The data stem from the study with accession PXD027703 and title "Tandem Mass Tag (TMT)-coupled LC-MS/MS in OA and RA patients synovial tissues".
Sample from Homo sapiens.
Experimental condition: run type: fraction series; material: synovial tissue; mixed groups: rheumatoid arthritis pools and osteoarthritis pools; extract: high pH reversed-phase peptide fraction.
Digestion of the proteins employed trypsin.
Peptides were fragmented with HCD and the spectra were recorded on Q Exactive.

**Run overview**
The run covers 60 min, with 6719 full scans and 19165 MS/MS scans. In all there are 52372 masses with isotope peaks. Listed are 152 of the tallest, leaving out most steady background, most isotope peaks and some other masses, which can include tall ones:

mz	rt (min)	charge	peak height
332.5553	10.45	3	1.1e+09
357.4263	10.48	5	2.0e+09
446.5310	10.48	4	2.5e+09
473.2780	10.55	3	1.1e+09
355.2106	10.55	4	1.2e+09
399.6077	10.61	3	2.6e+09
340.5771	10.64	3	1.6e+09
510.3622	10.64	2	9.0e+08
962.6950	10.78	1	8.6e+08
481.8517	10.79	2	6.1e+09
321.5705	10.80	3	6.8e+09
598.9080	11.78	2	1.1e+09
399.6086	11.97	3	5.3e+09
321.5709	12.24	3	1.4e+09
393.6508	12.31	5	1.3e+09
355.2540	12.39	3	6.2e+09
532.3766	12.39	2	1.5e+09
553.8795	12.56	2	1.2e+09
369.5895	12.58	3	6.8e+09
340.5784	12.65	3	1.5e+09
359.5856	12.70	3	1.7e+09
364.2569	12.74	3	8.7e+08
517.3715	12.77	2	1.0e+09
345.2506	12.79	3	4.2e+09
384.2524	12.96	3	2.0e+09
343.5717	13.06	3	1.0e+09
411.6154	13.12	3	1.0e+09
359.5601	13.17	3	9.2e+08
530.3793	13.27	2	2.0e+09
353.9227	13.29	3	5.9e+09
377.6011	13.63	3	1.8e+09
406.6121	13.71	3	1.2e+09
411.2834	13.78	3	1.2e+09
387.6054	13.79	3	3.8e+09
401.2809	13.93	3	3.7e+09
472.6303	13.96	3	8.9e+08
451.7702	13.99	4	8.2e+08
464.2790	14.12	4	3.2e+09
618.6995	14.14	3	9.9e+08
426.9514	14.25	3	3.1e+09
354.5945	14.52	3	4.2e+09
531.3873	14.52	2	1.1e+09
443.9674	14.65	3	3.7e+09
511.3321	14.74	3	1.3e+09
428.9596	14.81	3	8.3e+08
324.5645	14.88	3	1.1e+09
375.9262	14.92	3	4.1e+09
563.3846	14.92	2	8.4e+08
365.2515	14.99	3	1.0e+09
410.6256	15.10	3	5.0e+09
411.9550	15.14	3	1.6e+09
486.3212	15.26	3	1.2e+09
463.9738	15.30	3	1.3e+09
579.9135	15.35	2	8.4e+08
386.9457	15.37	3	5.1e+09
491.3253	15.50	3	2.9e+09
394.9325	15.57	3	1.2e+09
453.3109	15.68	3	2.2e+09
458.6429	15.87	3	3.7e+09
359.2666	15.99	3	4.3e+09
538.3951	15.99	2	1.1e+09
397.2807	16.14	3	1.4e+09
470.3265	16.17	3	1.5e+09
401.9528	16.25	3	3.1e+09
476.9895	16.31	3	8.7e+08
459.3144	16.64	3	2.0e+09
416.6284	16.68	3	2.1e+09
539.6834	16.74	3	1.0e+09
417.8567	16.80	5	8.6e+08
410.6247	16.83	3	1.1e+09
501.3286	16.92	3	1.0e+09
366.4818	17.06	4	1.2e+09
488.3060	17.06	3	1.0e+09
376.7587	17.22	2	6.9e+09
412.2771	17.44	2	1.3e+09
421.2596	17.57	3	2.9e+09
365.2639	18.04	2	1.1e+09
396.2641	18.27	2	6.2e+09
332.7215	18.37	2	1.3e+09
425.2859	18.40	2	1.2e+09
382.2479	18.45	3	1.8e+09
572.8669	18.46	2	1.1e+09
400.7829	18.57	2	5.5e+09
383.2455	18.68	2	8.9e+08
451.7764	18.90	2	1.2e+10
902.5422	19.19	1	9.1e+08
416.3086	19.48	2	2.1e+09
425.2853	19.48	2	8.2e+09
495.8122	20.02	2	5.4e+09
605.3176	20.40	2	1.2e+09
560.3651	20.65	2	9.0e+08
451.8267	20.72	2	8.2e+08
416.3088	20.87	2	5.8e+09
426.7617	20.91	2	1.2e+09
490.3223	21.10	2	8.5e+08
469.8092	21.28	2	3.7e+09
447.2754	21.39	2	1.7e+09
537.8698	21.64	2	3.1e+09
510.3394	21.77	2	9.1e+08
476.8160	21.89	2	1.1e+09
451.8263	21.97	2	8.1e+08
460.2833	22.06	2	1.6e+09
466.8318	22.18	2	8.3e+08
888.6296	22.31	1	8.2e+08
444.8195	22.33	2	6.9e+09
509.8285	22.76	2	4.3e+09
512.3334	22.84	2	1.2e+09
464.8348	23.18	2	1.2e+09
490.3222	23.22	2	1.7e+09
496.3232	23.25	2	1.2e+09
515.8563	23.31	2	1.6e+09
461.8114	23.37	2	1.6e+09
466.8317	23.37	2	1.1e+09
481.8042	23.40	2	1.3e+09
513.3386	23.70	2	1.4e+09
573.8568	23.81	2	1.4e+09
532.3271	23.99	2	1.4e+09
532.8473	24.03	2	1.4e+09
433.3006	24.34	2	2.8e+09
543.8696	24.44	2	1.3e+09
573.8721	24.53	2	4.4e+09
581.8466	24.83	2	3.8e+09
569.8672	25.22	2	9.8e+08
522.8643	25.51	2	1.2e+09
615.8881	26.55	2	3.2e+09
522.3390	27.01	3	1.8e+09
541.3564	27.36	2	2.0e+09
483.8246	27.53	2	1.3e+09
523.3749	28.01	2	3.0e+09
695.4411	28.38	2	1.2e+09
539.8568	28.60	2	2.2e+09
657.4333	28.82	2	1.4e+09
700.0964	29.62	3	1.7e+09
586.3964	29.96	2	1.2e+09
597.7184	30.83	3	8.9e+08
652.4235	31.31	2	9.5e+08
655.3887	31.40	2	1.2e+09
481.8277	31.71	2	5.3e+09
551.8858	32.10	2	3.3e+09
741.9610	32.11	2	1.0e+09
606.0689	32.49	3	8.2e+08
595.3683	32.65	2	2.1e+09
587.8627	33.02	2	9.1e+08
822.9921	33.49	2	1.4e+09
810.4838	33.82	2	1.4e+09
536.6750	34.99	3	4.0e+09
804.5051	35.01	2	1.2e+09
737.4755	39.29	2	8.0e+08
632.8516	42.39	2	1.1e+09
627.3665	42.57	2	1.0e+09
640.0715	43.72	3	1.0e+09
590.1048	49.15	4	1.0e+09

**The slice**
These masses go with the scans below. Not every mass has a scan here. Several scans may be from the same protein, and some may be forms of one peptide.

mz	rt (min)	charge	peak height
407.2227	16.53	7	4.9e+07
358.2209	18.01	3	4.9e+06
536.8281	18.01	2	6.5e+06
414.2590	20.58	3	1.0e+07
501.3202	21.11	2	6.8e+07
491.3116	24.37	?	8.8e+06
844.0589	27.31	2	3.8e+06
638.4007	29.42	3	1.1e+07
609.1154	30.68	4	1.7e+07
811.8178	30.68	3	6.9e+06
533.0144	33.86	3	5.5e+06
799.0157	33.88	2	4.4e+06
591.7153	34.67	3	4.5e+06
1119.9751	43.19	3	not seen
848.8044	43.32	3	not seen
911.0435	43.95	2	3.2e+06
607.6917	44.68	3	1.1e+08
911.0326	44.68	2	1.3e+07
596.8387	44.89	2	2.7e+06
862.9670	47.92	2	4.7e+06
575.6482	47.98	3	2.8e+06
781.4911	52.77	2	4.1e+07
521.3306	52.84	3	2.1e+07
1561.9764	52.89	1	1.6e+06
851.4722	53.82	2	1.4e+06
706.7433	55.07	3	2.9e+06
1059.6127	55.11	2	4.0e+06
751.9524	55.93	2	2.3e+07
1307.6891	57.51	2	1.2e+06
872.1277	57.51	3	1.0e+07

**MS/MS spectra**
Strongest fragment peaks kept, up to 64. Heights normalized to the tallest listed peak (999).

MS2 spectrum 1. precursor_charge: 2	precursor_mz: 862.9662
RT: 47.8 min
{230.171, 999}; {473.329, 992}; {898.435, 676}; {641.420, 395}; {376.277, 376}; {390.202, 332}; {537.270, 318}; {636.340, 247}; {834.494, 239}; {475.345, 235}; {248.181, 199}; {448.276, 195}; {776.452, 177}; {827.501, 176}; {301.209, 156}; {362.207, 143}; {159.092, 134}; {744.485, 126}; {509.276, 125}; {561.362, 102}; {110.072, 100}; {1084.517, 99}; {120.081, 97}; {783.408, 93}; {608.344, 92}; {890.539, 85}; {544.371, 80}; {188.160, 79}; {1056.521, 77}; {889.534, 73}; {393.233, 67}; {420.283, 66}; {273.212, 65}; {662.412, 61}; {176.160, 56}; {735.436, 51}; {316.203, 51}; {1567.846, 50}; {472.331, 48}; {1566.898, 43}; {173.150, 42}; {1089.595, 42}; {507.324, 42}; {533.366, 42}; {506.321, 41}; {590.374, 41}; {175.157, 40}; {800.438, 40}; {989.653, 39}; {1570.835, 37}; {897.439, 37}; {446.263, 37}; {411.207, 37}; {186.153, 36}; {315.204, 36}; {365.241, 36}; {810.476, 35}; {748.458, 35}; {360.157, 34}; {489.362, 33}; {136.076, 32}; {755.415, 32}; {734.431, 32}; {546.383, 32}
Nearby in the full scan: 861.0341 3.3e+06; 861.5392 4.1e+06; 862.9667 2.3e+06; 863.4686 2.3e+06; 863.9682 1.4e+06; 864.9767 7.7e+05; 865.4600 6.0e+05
Suggested sequence: [+229.1629]-C[+57.0215]FVFDWPAPK[+229.1629]
Confidence: 99%
Next best: none close
From: Guanylate-binding protein 2 (GBP2, P32456)
Assigned peaks: {"376.28": "y1", "473.33": "y2", "544.37": "y3", "641.42": "y4", "827.50": "y5", "1089.60": "y7", "390.20": "b1", "537.27": "b2", "636.34": "b3", "783.41": "b4", "898.44": "b5", "1084.52": "b6", "810.48": "y5-NH3", "362.21": "a1", "509.28": "a2", "608.34": "a3", "755.42": "a4", "1056.52": "a6", "120.08": "F immonium", "159.09": "W immonium", "230.17": "whole tag"}

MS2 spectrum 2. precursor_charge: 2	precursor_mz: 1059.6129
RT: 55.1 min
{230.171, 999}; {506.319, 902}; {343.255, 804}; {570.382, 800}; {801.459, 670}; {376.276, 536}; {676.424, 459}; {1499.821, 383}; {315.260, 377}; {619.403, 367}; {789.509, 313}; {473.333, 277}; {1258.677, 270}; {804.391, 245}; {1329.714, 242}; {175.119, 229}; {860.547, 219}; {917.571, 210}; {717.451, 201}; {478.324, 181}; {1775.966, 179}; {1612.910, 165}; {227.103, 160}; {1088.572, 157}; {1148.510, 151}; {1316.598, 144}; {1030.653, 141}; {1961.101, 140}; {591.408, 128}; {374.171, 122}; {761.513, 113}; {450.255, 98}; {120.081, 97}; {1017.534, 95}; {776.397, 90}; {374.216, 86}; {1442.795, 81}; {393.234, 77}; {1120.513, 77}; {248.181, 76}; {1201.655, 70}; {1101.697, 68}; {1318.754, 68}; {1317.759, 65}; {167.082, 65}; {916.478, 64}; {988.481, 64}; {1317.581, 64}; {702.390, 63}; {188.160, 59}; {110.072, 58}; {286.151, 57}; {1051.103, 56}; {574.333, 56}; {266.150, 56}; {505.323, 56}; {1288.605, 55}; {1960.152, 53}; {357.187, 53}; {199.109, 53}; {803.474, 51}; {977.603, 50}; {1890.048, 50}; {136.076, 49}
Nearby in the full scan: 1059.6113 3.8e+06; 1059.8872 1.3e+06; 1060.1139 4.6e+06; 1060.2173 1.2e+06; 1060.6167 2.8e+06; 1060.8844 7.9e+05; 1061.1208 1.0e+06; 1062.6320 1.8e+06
Suggested sequence: [+229.1629]-LYIGLAGLATDVQTVAQR
Confidence: 99%
Next best: none close
From: Proteasome subunit beta type-3 (PSMB3, P49720)
Assigned peaks: {"175.12": "y1", "374.22": "y3", "574.33": "y5", "702.39": "y6", "801.46": "y7", "1017.53": "y9", "1088.57": "y10", "1201.66": "y11", "1258.68": "y12", "1329.71": "y13", "1442.80": "y14", "1499.82": "y15", "1612.91": "y16", "1775.97": "y17", "343.26": "b1", "506.32": "b2", "619.40": "b3", "676.42": "b4", "789.51": "b5", "860.55": "b6", "917.57": "b7", "1030.65": "b8", "1101.70": "b9", "1317.76": "b11", "286.15": "y2-NH3", "357.19": "y3-NH3", "315.26": "a1", "478.32": "a2", "591.41": "a3", "761.51": "a5", "1051.10": "p-NH3++", "136.08": "Y immonium", "230.17": "whole tag", "1318.75": "b11 iso1"}

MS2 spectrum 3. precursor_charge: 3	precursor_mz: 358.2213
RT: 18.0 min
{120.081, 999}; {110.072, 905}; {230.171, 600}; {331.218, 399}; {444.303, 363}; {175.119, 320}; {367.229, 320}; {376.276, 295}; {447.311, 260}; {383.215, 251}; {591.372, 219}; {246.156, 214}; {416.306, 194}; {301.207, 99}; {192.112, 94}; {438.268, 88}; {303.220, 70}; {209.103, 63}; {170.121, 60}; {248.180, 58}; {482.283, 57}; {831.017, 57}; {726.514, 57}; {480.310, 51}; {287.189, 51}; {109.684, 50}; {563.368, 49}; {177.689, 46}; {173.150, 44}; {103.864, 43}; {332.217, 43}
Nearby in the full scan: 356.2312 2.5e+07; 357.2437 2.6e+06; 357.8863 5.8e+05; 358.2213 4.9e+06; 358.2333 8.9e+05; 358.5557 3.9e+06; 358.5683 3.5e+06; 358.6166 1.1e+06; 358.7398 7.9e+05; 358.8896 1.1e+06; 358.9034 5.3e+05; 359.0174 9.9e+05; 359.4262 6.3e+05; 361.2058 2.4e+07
Suggested sequence: [+229.1629]-TLFVHAR
Confidence: 99%
Next best: none close
From: Cadherin-13 (CDH13, P55290)
Assigned peaks: {"175.12": "y1", "246.16": "y2", "383.22": "y3", "192.11": "y3++", "482.28": "y4", "331.22": "b1", "444.30": "b2", "591.37": "b3", "303.22": "a1", "416.31": "a2", "209.10": "int(HA)", "110.07": "H immonium", "120.08": "F immonium", "230.17": "whole tag"}

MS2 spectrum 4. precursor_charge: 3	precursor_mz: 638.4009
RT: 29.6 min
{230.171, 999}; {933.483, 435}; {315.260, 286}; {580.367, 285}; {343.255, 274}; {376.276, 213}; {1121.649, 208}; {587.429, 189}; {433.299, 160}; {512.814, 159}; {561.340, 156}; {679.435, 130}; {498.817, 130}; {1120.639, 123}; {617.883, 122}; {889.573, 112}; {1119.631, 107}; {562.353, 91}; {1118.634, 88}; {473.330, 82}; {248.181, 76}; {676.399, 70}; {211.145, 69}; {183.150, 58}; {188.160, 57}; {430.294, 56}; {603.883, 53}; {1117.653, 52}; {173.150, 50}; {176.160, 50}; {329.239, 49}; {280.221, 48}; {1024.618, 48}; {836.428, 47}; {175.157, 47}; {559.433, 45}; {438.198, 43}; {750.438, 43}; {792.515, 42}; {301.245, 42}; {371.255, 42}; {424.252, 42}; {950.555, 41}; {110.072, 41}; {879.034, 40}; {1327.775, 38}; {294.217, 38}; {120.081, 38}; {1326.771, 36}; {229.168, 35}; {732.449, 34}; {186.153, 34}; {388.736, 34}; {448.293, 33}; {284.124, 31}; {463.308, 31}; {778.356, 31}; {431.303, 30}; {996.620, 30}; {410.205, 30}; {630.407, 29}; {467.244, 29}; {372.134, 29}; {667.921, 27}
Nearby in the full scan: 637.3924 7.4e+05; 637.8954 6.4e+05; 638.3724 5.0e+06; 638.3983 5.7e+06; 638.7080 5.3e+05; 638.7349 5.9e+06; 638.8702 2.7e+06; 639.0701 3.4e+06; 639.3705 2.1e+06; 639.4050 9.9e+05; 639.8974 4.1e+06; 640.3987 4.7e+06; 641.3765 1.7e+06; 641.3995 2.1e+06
Suggested sequence: [+229.1629]-K[+229.1629]PGPGEPLVFGK[+229.1629]
Confidence: 99%
Next best: none close
From: Branched-chain-amino-acid aminotransferase, mitochondrial (BCAT2, O15382)
Assigned peaks: {"376.28": "y1", "433.30": "y2", "580.37": "y3", "679.44": "y4", "792.52": "y5", "889.57": "y6", "1326.77": "y11", "587.43": "b1", "294.22": "b1++", "371.26": "b3++", "448.29": "b5++", "1024.62": "b6", "512.81": "b6++", "561.34": "b7++", "617.88": "b8++", "562.35": "y3-H2O", "559.43": "a1", "996.62": "a6", "284.12": "int(PGE)", "438.20": "int(PGPGE)", "120.08": "F immonium", "230.17": "whole tag", "1327.78": "y11 iso1"}

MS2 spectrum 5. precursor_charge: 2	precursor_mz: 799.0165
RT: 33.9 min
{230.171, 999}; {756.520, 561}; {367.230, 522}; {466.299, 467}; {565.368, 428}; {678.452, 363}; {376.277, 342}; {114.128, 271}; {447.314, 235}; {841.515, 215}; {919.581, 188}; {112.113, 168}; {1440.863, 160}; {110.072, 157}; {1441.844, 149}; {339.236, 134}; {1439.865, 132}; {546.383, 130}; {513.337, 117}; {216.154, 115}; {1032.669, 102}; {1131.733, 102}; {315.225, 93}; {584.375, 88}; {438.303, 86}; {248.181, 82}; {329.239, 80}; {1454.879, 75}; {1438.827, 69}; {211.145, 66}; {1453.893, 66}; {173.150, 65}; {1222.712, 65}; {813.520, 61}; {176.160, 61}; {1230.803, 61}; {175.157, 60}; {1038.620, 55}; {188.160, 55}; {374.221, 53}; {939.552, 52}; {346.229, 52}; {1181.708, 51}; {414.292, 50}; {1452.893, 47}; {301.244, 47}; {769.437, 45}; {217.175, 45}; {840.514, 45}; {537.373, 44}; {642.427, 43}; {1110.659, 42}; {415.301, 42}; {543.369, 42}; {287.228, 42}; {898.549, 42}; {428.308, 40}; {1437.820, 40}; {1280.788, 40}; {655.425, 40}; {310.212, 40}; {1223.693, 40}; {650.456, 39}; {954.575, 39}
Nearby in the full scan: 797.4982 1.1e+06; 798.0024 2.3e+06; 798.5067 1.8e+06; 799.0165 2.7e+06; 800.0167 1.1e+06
Suggested sequence: [+229.1629]-HVVLYPLVAK[+229.1629]
Confidence: 99%
Next best: none close
From: AH receptor-interacting protein (AIP, O00170)
Assigned peaks: {"376.28": "y1", "447.31": "y2", "546.38": "y3", "756.52": "y5", "919.58": "y6", "1032.67": "y7", "1131.73": "y8", "1230.80": "y9", "367.23": "b1", "466.30": "b2", "565.37": "b3", "678.45": "b4", "841.52": "b5", "339.24": "a1", "438.30": "a2", "537.37": "a3", "650.46": "a4", "813.52": "a5", "211.15": "int(PL)", "310.21": "int(PLV)", "110.07": "H immonium", "230.17": "whole tag"}

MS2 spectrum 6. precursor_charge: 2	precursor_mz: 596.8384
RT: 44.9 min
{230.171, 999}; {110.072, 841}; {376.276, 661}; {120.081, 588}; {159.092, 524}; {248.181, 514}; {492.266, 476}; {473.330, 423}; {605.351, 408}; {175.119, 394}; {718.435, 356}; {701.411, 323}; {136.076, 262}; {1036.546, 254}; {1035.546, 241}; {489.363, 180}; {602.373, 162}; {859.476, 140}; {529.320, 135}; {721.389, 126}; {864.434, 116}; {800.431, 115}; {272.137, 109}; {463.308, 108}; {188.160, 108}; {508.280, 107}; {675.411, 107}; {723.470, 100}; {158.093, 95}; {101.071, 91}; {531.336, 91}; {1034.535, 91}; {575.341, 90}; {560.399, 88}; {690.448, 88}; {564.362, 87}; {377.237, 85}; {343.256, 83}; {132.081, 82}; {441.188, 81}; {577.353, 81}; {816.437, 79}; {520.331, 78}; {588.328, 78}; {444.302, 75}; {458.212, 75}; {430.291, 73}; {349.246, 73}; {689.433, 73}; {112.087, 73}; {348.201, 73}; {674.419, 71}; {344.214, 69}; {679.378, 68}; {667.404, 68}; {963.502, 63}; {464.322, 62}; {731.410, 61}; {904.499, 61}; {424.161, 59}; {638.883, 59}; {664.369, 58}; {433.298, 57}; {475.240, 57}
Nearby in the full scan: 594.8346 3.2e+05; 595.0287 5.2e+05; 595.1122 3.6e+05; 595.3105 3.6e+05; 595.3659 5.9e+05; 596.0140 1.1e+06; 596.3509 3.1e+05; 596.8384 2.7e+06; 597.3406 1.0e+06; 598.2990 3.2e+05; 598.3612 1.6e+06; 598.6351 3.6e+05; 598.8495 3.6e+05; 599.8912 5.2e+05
Suggested sequence: [+229.1629]-FDLIWNR
Confidence: 99%
Next best: none close
From: ATP synthase mitochondrial F1 complex assembly factor 1 (ATPAF1, Q5TC12)
Assigned peaks: {"175.12": "y1", "475.24": "y3", "588.33": "y4", "701.41": "y5", "816.44": "y6", "377.24": "b1", "492.27": "b2", "605.35": "b3", "718.44": "b4", "158.09": "y1-NH3", "272.14": "y2-NH3", "458.21": "y3-NH3", "349.25": "a1", "577.35": "a3", "112.09": "R-NH3 immonium", "120.08": "F immonium", "159.09": "W immonium", "230.17": "whole tag"}
Probably co-isolated: [+229.1629]-TVTAM[+15.9949]DVVYALK[+229.1629], charge 3, m/z 595.68; its peaks: y1 376.28, y2 489.36, b3 531.34, y3 560.40, b4 602.37, b6 864.43, b7 963.50

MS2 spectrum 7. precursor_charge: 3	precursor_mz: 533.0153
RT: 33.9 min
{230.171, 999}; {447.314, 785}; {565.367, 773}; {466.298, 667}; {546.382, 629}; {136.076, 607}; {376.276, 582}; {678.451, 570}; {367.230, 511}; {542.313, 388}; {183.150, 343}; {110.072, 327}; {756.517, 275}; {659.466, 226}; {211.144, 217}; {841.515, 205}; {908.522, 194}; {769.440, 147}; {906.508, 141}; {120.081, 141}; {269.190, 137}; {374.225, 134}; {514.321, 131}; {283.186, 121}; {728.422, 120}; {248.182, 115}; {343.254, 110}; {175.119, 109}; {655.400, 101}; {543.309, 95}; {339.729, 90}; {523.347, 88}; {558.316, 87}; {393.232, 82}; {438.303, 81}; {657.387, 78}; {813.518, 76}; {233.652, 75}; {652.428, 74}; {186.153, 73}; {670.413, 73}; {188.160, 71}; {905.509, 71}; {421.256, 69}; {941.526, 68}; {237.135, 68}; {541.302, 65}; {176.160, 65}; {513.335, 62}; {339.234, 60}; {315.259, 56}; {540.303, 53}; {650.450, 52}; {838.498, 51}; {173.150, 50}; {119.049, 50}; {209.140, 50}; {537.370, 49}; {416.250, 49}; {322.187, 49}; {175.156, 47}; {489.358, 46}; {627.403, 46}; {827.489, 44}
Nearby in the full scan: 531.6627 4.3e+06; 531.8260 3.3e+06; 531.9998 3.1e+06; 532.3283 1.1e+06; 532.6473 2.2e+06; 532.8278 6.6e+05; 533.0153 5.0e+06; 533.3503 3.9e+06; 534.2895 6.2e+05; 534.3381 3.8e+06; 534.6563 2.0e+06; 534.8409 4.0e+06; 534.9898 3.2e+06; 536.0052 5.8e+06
The same neutral mass as scan 5, at another charge and at about the same time. Recurring here: scan 5's b2, b3, b4, b5, y1, y2, y3 and y5.
Suggested sequence: [+229.1629]-HVVLYPLVAK[+229.1629]
Confidence: 99%
Next best: none close
From: AH receptor-interacting protein (AIP, O00170)
Assigned peaks: {"376.28": "y1", "447.31": "y2", "546.38": "y3", "659.47": "y4", "756.52": "y5", "367.23": "b1", "466.30": "b2", "233.65": "b2++", "565.37": "b3", "283.19": "b3++", "678.45": "b4", "339.73": "b4++", "841.52": "b5", "421.26": "b5++", "339.23": "a1", "438.30": "a2", "537.37": "a3", "813.52": "a5", "183.15": "int(PL-CO)", "211.14": "int(PL)", "110.07": "H immonium", "136.08": "Y immonium", "230.17": "whole tag"}

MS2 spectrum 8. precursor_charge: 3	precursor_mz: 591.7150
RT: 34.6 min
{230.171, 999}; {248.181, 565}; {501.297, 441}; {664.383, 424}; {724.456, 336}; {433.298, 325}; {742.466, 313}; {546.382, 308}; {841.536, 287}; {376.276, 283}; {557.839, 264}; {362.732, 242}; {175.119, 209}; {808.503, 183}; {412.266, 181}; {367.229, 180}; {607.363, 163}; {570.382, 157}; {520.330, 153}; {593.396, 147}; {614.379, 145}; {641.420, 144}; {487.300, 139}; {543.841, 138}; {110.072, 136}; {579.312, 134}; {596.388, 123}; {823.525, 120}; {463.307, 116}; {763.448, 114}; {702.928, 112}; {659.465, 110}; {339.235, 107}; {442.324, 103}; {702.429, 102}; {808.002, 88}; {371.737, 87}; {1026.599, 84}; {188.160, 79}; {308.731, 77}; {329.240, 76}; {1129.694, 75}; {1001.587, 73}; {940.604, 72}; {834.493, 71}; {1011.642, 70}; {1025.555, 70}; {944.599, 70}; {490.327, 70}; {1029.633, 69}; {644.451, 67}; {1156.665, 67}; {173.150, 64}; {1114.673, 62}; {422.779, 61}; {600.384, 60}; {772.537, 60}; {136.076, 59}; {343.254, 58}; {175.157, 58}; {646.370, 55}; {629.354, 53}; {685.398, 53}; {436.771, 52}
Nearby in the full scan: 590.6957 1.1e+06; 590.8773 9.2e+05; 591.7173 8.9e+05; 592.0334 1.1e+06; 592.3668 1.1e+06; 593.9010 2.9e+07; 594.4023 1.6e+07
Suggested sequence: [+229.1629]-GK[+229.1629]PMELIIGK[+229.1629]
Confidence: 99%
Next best: none close
From: AH receptor-interacting protein (AIP, O00170)
Assigned peaks: {"376.28": "y1", "433.30": "y2", "546.38": "y3", "659.47": "y4", "1129.69": "y8", "644.45": "b2", "436.77": "b4++", "1001.59": "b5", "501.30": "b5++", "1114.67": "b6", "557.84": "b6++", "614.38": "b7++", "230.17": "whole tag"}

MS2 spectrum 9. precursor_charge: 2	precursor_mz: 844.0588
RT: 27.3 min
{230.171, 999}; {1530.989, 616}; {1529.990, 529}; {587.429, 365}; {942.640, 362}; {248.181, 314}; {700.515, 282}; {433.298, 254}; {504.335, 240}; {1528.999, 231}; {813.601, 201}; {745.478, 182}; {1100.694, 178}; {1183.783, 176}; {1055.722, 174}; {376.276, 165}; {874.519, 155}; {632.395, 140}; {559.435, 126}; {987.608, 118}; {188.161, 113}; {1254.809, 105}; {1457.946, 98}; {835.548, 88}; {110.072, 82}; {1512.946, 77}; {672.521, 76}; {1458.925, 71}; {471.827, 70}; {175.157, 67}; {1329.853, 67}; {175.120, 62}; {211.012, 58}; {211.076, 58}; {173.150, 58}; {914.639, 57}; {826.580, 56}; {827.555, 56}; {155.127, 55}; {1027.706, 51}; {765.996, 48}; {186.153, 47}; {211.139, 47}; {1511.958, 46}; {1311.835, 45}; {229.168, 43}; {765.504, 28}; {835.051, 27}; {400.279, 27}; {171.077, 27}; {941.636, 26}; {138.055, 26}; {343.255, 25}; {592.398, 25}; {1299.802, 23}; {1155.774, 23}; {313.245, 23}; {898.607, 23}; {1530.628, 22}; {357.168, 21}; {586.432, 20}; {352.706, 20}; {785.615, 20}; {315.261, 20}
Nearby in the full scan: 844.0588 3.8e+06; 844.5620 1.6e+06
Suggested sequence: [+229.1629]-K[+229.1629]LIELQAGK[+229.1629]
Confidence: 99%
Next best: none close
From: Glucosidase 2 subunit beta (PRKCSH, P14314)
Assigned peaks: {"376.28": "y1", "433.30": "y2", "504.34": "y3", "632.40": "y4", "745.48": "y5", "874.52": "y6", "987.61": "y7", "1100.69": "y8", "587.43": "b1", "700.52": "b2", "813.60": "b3", "942.64": "b4", "471.83": "b4++", "1055.72": "b5", "1183.78": "b6", "592.40": "b6++", "1254.81": "b7", "1311.84": "b8", "559.44": "a1", "672.52": "a2", "835.05": "p-H2O++", "835.55": "p-NH3++", "230.17": "whole tag"}

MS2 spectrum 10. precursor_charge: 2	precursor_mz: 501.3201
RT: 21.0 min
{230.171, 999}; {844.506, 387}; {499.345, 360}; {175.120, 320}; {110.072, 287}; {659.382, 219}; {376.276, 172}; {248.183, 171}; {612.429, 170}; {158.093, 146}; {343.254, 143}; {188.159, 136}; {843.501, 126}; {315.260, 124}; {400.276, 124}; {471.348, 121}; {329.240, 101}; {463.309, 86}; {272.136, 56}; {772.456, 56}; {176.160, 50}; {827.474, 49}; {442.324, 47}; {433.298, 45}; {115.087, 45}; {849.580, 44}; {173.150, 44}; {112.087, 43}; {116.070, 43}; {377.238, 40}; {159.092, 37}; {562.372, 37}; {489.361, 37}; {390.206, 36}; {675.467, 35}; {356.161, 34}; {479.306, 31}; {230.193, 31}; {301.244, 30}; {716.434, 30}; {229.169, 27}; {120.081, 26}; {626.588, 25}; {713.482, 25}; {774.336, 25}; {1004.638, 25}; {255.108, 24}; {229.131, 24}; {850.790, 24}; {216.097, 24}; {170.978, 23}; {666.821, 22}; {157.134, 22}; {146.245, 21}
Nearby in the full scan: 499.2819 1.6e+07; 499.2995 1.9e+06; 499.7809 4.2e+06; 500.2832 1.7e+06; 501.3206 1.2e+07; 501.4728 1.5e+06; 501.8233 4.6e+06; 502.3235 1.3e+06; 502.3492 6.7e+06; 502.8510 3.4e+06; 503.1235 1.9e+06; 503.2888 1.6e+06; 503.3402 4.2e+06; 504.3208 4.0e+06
Suggested sequence: [+229.1629]-IGVITNR
Confidence: 65%
Next best: none close
From: Small ribosomal subunit protein eS4, X isoform (RPS4X, P62701), if the peptide is right
Assigned peaks: {"175.12": "y1", "390.21": "y3", "659.38": "y6", "343.25": "b1", "400.28": "b2", "499.35": "b3", "612.43": "b4", "713.48": "b5", "158.09": "y1-NH3", "272.14": "y2-NH3", "315.26": "a1", "471.35": "a3", "112.09": "R-NH3 immonium", "230.17": "whole tag"}

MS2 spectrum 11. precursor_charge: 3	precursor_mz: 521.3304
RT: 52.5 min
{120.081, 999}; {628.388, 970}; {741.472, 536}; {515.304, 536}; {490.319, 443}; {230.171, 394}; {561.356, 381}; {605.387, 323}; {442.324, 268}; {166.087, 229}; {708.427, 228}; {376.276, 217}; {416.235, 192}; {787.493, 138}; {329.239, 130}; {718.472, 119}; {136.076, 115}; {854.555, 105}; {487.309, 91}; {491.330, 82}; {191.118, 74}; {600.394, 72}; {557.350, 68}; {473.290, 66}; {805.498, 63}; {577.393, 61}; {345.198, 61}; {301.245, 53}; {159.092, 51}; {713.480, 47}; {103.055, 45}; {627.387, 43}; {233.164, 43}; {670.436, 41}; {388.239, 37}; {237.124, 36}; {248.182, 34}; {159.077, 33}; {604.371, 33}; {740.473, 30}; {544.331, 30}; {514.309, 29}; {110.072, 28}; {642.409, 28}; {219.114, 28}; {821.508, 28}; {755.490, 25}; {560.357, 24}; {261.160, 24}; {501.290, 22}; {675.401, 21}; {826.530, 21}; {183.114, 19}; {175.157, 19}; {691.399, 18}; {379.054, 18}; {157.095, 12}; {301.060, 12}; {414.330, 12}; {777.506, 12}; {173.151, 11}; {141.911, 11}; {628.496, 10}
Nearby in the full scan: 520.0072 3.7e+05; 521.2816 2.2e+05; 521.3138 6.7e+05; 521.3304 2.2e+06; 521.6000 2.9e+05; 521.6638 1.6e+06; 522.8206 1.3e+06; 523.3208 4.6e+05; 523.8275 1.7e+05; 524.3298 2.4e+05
Suggested sequence: [+229.1629]-DAVLLLFANK[+229.1629]
Confidence: 99%
Next best: none close
From: ADP-ribosylation factor 4 (ARF4, P18085)
Assigned peaks: {"376.28": "y1", "490.32": "y2", "561.36": "y3", "708.43": "y4", "821.51": "y5", "345.20": "b1", "416.24": "b2", "515.30": "b3", "628.39": "b4", "741.47": "b5", "854.56": "b6", "473.29": "y2-NH3", "544.33": "y3-NH3", "691.40": "y4-NH3", "388.24": "a2", "487.31": "a3", "600.39": "a4", "713.48": "a5", "191.12": "int(FA-CO)", "219.11": "int(FA)", "233.16": "int(LF-CO)", "261.16": "int(LF)", "120.08": "F immonium", "230.17": "whole tag"}

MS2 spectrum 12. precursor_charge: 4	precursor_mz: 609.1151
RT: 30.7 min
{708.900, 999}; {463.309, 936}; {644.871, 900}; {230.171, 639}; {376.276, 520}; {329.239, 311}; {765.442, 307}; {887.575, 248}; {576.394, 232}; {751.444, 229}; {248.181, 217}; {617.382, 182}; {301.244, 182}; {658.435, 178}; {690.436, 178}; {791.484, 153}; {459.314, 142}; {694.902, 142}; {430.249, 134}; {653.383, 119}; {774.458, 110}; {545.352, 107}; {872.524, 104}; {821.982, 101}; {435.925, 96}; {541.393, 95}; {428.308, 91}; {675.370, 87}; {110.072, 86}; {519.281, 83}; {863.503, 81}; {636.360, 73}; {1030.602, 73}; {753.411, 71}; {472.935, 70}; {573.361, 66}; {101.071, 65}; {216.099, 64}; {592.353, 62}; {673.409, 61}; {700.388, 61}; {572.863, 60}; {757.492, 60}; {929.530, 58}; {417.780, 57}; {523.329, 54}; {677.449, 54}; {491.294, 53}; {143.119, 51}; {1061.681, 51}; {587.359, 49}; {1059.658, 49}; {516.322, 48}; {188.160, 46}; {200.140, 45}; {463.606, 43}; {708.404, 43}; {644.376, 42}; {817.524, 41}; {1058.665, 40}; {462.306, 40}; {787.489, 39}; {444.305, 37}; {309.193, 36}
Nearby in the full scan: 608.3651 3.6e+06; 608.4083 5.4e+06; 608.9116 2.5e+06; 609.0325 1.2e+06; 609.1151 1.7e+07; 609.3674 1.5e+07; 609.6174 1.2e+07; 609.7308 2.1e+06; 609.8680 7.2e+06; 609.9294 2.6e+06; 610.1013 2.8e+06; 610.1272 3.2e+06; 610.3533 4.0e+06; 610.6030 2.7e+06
Suggested sequence: [+229.1629]-VVLHRPNQDQILTNLSK[+229.1629]
Confidence: 99%
Next best: none close
From: Procollagen C-endopeptidase enhancer 1 (PCOLCE, Q15113)
Assigned peaks: {"376.28": "y1", "463.31": "y2", "576.39": "y3", "690.44": "y4", "791.48": "y5", "573.36": "y8++", "694.90": "y10++", "329.24": "b1", "428.31": "b2", "541.39": "b3", "417.78": "b5++", "523.33": "b7++", "587.36": "b8++", "644.87": "b9++", "430.25": "b9+++", "708.90": "b10++", "472.94": "b10+++", "765.44": "b11++", "821.98": "b12++", "929.53": "b14++", "673.41": "y4-NH3", "774.46": "y5-NH3", "817.52": "b5-NH3", "636.36": "b9-NH3++", "700.39": "b10-NH3++", "863.50": "b13-H2O++", "301.24": "a1", "216.10": "int(TN)", "101.07": "Q immonium", "110.07": "H immonium", "230.17": "whole tag"}

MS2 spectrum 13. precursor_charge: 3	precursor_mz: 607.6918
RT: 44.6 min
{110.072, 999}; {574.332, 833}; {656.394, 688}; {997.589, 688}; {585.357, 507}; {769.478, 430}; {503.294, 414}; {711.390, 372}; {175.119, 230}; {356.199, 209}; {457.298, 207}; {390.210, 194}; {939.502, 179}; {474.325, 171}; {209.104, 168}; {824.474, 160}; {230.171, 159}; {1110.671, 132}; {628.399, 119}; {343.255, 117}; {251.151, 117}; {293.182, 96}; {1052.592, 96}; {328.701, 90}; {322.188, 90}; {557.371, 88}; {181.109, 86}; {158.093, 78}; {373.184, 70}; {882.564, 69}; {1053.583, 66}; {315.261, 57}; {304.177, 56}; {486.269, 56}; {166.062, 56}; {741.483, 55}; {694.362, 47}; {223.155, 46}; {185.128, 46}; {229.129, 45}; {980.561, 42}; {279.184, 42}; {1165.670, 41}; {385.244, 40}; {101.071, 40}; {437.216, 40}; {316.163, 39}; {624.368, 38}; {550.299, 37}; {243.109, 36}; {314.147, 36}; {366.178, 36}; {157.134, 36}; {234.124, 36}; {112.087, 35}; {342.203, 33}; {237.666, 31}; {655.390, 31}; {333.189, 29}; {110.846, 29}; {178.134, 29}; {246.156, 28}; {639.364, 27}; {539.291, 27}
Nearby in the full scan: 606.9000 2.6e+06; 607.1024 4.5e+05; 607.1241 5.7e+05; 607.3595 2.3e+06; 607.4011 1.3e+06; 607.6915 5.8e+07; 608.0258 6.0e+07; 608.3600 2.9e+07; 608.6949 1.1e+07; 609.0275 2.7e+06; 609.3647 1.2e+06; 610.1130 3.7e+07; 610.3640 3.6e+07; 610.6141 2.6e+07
Suggested sequence: [+229.1629]-LNQALLDLHALGSAR
Confidence: 99%
Next best: none close
From: Ferritin light chain (FTL, P02792)
Assigned peaks: {"175.12": "y1", "246.16": "y2", "333.19": "y3", "390.21": "y4", "503.29": "y5", "574.33": "y6", "711.39": "y7", "356.20": "y7++", "824.47": "y8", "939.50": "y9", "1052.59": "y10", "1165.67": "y11", "343.26": "b1", "457.30": "b2", "585.36": "b3", "656.39": "b4", "769.48": "b5", "882.56": "b6", "997.59": "b7", "1110.67": "b8", "624.37": "b9++", "158.09": "y1-NH3", "229.13": "y2-NH3", "316.16": "y3-NH3", "373.18": "y4-NH3", "486.27": "y5-NH3", "694.36": "y7-NH3", "639.36": "b4-NH3", "980.56": "b7-NH3", "315.26": "a1", "628.40": "a4", "741.48": "a5", "157.13": "int(AL-CO)", "181.11": "int(HA-CO)", "185.13": "int(AL)", "209.10": "int(HA)", "223.16": "int(LH-CO)", "243.11": "int(NQ)", "251.15": "int(LH)", "314.15": "int(NQA)", "322.19": "int(LHA)", "342.20": "int(LLD)", "366.18": "int(DLH)", "437.22": "int(DLHA)", "101.07": "Q immonium", "110.07": "H immonium", "112.09": "R-NH3 immonium", "230.17": "whole tag"}

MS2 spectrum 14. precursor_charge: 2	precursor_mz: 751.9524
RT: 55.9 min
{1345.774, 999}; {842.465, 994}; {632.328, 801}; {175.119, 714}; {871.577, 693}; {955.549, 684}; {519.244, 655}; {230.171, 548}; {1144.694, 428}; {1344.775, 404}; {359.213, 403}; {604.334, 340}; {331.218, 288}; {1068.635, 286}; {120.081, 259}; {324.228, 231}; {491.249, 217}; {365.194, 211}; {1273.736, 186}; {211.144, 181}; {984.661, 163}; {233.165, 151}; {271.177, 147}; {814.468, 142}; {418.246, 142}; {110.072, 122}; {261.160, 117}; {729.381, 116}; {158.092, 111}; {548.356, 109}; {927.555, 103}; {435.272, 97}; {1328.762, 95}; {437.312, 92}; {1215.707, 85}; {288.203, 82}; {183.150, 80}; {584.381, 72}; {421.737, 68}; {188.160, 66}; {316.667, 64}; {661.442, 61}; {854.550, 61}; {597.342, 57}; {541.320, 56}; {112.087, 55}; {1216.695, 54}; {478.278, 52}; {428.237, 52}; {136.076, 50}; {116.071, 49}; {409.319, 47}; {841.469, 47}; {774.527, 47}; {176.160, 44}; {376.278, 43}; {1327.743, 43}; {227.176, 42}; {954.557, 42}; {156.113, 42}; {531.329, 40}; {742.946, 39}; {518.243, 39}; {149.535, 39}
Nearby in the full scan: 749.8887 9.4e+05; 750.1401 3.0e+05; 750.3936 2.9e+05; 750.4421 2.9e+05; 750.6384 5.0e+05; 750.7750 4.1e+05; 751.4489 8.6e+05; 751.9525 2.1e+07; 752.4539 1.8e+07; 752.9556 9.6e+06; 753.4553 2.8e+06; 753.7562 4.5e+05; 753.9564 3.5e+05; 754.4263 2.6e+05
Suggested sequence: [+229.1629]-EC[+57.0215]LPLIIFLR
Confidence: 99%
Next best: none close
From: Small ribosomal subunit protein eS4, X isoform (RPS4X, P62701)
Assigned peaks: {"175.12": "y1", "288.20": "y2", "435.27": "y3", "548.36": "y4", "661.44": "y5", "774.53": "y6", "871.58": "y7", "984.66": "y8", "1144.69": "y9", "359.21": "b1", "519.24": "b2", "632.33": "b3", "729.38": "b4", "842.47": "b5", "955.55": "b6", "1068.64": "b7", "1215.71": "b8", "158.09": "y1-NH3", "271.18": "y2-NH3", "418.25": "y3-NH3", "531.33": "y4-NH3", "854.55": "y7-NH3", "491.25": "a2", "604.33": "a3", "814.47": "a5", "927.56": "a6", "742.95": "p-H2O++", "183.15": "int(LP-CO)", "211.14": "int(LP)", "227.18": "int(LI)", "233.17": "int(IF-CO)", "261.16": "int(IF)", "324.23": "int(LPL)", "437.31": "int(LPLI)", "584.38": "int(PLIIF)", "112.09": "R-NH3 immonium", "120.08": "F immonium", "230.17": "whole tag"}

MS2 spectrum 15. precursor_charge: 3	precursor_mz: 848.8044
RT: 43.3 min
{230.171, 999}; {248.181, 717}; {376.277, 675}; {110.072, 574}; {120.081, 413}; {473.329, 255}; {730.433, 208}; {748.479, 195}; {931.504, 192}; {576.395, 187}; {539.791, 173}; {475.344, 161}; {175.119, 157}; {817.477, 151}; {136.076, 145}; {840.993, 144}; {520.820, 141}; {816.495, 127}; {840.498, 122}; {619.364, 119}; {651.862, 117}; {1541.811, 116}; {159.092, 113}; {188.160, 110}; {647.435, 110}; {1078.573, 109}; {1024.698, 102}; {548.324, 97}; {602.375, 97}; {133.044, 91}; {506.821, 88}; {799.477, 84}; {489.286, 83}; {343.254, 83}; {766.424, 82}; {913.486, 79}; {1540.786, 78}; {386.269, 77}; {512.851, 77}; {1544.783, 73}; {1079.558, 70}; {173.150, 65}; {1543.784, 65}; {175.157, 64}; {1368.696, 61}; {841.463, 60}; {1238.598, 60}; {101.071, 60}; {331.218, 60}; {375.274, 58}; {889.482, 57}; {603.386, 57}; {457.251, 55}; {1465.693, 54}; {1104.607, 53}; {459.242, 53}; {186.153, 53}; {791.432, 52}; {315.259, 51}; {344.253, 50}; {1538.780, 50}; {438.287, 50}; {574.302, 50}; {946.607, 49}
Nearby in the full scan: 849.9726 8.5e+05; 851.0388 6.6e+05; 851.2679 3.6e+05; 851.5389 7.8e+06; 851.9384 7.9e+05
Suggested sequence: [+229.1629]-TGTLQSNFC[+57.0215]ASSLVVTATVK[+229.1629] isolated at M+2
Confidence: 99%
Next best: none close
From: Procollagen C-endopeptidase enhancer 1 (PCOLCE, Q15113)
Assigned peaks: {"376.28": "y1", "475.34": "y2", "576.40": "y3", "647.44": "y4", "748.48": "y5", "946.61": "y7", "331.22": "b1", "489.29": "b3", "602.38": "b4", "730.43": "b5", "817.48": "b6", "931.50": "b7", "1078.57": "b8", "1238.60": "b9", "913.49": "b7-H2O", "1465.69": "b12-H2O", "101.07": "Q immonium", "120.08": "F immonium", "133.04": "C(cam) immonium", "230.17": "whole tag"}

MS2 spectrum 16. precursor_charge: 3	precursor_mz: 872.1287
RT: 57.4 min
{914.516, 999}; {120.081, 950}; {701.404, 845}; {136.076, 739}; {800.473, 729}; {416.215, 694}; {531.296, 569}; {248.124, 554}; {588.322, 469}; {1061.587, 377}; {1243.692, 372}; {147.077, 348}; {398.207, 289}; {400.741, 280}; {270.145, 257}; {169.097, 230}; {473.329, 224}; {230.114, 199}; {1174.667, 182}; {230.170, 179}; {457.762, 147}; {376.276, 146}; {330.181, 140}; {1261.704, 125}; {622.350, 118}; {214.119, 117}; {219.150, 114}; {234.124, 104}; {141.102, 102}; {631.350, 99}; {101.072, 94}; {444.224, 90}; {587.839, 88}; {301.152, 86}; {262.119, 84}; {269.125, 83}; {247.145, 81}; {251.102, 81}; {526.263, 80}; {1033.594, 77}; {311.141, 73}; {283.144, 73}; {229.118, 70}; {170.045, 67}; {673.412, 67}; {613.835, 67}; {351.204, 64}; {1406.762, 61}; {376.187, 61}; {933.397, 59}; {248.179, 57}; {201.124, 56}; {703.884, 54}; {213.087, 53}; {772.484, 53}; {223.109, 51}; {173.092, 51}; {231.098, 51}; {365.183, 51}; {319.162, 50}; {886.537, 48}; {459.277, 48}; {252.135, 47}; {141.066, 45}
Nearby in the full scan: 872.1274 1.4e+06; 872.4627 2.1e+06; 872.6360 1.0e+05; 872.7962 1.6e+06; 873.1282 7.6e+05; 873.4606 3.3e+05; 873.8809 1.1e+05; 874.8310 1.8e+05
Suggested sequence: [+229.1629]-AGTELVNFLSYFVELGTQPATQ
Confidence: 99%
Next best: none close
From: Apolipoprotein A-II (APOA2, P02652)
Assigned peaks: {"147.08": "y1", "248.12": "y2", "319.16": "y3", "416.22": "y4", "459.28": "b3", "588.32": "b4", "701.40": "b5", "800.47": "b6", "914.52": "b7", "1061.59": "b8", "1174.67": "b9", "1261.70": "b10", "230.11": "y2-H2O", "231.10": "y2-NH3", "301.15": "y3-H2O", "398.21": "y4-H2O", "526.26": "y5-H2O", "1243.69": "b10-H2O", "1406.76": "b11-H2O", "673.41": "a5", "1033.59": "a8", "141.10": "int(PA-CO)", "169.10": "int(PA)", "173.09": "int(AT)", "201.12": "int(LS)", "214.12": "int(VN)", "219.15": "int(FV-CO)", "223.11": "int(SY-CO)", "229.12": "int(VE)", "234.12": "int(NF-CO)", "247.15": "int(FV)", "251.10": "int(SY)", "252.14": "int(PAT-H2O)", "262.12": "int(NF)", "270.15": "int(PAT)", "283.14": "int(YF-CO)", "311.14": "int(YF)", "376.19": "int(FVE)", "101.07": "Q immonium", "120.08": "F immonium", "136.08": "Y immonium", "230.17": "whole tag"}

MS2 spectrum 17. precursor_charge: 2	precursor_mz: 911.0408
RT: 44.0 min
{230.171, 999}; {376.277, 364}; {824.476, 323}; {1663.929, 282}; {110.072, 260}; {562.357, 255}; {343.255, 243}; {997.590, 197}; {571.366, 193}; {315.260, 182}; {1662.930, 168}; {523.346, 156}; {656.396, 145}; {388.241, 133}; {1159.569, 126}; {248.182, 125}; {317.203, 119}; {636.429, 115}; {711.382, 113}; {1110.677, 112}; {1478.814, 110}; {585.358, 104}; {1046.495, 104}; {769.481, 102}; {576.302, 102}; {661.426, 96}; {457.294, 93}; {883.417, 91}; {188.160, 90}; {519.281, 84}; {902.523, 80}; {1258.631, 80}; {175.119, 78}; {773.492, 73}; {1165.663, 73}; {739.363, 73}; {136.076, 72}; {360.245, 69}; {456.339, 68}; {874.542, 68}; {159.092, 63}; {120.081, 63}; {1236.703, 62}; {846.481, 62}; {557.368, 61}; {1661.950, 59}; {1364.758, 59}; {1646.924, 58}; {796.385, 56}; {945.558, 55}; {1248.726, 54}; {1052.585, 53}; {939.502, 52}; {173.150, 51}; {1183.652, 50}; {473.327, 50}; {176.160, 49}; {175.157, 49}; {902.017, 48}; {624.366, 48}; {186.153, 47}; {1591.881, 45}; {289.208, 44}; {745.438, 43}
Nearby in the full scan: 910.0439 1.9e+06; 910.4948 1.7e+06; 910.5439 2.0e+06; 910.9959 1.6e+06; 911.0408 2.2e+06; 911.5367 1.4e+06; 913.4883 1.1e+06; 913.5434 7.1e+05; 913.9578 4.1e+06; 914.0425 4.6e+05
Same neutral mass as scan 13, in a different charge state. Recurring here: that scan's b8, b9++, y1, y7, y8, y9, y10 and y11.
Suggested sequence: [+229.1629]-LNQALLDLHALGSAR
Confidence: 90%
Next best: none close
From: Ferritin light chain (FTL, P02792)
Assigned peaks: {"175.12": "y1", "711.38": "y7", "824.48": "y8", "939.50": "y9", "1052.59": "y10", "1165.66": "y11", "1236.70": "y12", "1364.76": "y13", "1478.81": "y14", "343.26": "b1", "457.29": "b2", "585.36": "b3", "656.40": "b4", "769.48": "b5", "997.59": "b7", "1110.68": "b8", "624.37": "b9++", "1646.92": "b14", "315.26": "a1", "557.37": "a3", "902.02": "p-H2O++", "902.52": "p-NH3++", "110.07": "H immonium", "230.17": "whole tag"}
Probably co-isolated: [+229.1629]-LLDSSTVTHLFK[+229.1629], charge 2, m/z 910.04; its peaks: y1 376.28, b2 456.34, y2 523.35, b3 571.37, y3 636.43, y4 773.49, b6 846.48, y5 874.54, b9 1183.65

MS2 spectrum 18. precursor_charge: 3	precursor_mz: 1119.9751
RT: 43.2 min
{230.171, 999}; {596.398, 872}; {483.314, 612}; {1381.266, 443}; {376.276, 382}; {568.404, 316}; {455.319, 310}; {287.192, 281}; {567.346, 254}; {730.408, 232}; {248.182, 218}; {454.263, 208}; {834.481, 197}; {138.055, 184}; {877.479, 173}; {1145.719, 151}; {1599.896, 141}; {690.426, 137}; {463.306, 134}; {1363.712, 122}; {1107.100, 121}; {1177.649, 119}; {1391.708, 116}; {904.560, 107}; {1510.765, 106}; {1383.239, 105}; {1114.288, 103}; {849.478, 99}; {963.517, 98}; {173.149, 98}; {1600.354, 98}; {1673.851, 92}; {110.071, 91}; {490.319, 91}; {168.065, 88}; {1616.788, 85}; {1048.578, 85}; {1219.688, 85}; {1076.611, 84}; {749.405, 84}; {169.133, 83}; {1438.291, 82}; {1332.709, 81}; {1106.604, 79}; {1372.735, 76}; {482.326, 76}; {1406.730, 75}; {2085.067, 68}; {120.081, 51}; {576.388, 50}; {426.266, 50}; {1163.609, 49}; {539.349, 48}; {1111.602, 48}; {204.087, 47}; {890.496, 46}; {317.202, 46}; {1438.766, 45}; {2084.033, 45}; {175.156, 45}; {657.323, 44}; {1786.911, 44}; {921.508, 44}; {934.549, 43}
Suggested sequence: [+229.1629]-GPVLPPESFVVLHRPNQDQILTNLSK[+229.1629] isolated at M+1
Confidence: 40%
Next best: none close
From: Procollagen C-endopeptidase enhancer 1 (PCOLCE, Q15113), if the peptide is right
Assigned peaks: {"376.28": "y1", "463.31": "y2", "576.39": "y3", "690.43": "y4", "904.56": "y6", "1145.72": "y8", "1599.90": "y12", "1219.69": "y19++", "1381.27": "y22++", "287.19": "b1", "483.31": "b3", "596.40": "b4", "1106.60": "b18++", "1372.74": "y22-NH3++", "455.32": "a3", "568.40": "a4", "657.32": "int(PPESFV)", "110.07": "H immonium", "120.08": "F immonium", "230.17": "whole tag", "1107.10": "b18++ iso1"}

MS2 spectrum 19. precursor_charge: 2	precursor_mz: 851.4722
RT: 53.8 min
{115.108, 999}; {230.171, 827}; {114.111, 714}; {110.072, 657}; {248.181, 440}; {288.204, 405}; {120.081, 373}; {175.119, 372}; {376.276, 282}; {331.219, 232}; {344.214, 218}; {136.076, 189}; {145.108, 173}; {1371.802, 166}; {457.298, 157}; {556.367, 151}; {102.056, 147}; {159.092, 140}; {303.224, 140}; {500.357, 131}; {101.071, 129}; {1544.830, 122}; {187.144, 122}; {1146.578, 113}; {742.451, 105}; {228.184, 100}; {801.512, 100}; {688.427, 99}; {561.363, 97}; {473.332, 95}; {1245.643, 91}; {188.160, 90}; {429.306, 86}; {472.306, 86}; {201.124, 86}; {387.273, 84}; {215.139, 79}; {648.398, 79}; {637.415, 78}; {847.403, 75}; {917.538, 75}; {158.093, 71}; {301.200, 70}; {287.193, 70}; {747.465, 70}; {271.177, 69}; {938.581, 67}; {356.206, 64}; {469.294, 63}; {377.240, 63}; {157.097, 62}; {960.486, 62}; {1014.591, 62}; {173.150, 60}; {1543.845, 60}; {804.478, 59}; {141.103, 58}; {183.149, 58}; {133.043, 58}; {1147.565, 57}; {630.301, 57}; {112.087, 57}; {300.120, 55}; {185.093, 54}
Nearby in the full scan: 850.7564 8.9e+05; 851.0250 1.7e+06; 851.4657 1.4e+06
Suggested sequence: [+229.1629]-NIVWIAEC[+57.0215]IAQR
Confidence: 99%
Next best: none close
From: V-type proton ATPase subunit d 1 (ATP6V0D1, P61421)
Assigned peaks: {"175.12": "y1", "847.40": "y7", "1146.58": "y9", "1245.64": "y10", "344.21": "b1", "457.30": "b2", "556.37": "b3", "742.45": "b4", "158.09": "y1-NH3", "356.21": "y3-H2O", "630.30": "y5-NH3", "429.31": "a2", "101.07": "Q immonium", "102.06": "E immonium", "112.09": "R-NH3 immonium", "133.04": "C(cam) immonium", "159.09": "W immonium", "230.17": "whole tag"}

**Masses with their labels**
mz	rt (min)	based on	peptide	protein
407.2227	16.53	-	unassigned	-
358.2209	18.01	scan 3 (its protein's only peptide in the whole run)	[+229.1629]-TLFVHAR	CDH13 (rests on one peptide)
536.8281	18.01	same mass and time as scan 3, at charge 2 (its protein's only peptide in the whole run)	[+229.1629]-TLFVHAR	CDH13 (rests on one peptide)
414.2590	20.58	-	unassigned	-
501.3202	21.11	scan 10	[+229.1629]-IGVITNR (uncertain)	RPS4X, if the peptide is right
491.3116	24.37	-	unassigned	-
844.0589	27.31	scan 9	[+229.1629]-K[+229.1629]LIELQAGK[+229.1629]	PRKCSH
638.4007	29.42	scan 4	[+229.1629]-K[+229.1629]PGPGEPLVFGK[+229.1629]	BCAT2
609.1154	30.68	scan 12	[+229.1629]-VVLHRPNQDQILTNLSK[+229.1629]	PCOLCE
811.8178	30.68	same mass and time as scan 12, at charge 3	[+229.1629]-VVLHRPNQDQILTNLSK[+229.1629]	PCOLCE
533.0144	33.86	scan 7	[+229.1629]-HVVLYPLVAK[+229.1629]	AIP
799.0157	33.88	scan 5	[+229.1629]-HVVLYPLVAK[+229.1629]	AIP
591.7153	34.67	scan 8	[+229.1629]-GK[+229.1629]PMELIIGK[+229.1629]	AIP
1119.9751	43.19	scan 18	[+229.1629]-GPVLPPESFVVLHRPNQDQILTNLSK[+229.1629] isolated at M+1 (only a guess)	PCOLCE, if the peptide is right
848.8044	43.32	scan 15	[+229.1629]-TGTLQSNFC[+57.0215]ASSLVVTATVK[+229.1629] isolated at M+2	PCOLCE
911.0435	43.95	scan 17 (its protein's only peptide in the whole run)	[+229.1629]-LNQALLDLHALGSAR	FTL (rests on one peptide)
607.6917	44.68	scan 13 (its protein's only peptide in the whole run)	[+229.1629]-LNQALLDLHALGSAR	FTL (rests on one peptide)
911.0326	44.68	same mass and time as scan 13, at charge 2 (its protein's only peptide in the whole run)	[+229.1629]-LNQALLDLHALGSAR	FTL (rests on one peptide)
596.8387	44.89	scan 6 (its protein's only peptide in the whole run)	[+229.1629]-FDLIWNR	ATPAF1 (rests on one peptide)
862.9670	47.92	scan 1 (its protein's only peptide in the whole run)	[+229.1629]-C[+57.0215]FVFDWPAPK[+229.1629]	GBP2 (rests on one peptide)
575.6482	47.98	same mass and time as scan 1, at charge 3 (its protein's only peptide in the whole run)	[+229.1629]-C[+57.0215]FVFDWPAPK[+229.1629]	GBP2 (rests on one peptide)
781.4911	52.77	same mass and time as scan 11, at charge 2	[+229.1629]-DAVLLLFANK[+229.1629]	ARF4
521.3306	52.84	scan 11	[+229.1629]-DAVLLLFANK[+229.1629]	ARF4
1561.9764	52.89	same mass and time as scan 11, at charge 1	[+229.1629]-DAVLLLFANK[+229.1629]	ARF4
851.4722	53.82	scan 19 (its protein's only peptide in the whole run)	[+229.1629]-NIVWIAEC[+57.0215]IAQR	ATP6V0D1 (rests on one peptide)
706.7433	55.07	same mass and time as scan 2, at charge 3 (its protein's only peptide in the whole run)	[+229.1629]-LYIGLAGLATDVQTVAQR	PSMB3 (rests on one peptide)
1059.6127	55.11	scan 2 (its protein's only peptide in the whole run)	[+229.1629]-LYIGLAGLATDVQTVAQR	PSMB3 (rests on one peptide)
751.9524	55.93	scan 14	[+229.1629]-EC[+57.0215]LPLIIFLR	RPS4X
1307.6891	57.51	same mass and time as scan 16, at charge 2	[+229.1629]-AGTELVNFLSYFVELGTQPATQ	APOA2
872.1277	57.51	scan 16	[+229.1629]-AGTELVNFLSYFVELGTQPATQ	APOA2

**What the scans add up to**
- Scans 5, 7 and 8: 2 peptides of AH receptor-interacting protein (AIP, O00170). These scans cover residues 57-66 and 94-103 of its 330 residues.
- Scans 12 and 15: 2 peptides of Procollagen C-endopeptidase enhancer 1 (PCOLCE, Q15113). These scans cover residues 325-344 and 418-434 of its 449 residues. Scan 18 may belong here too.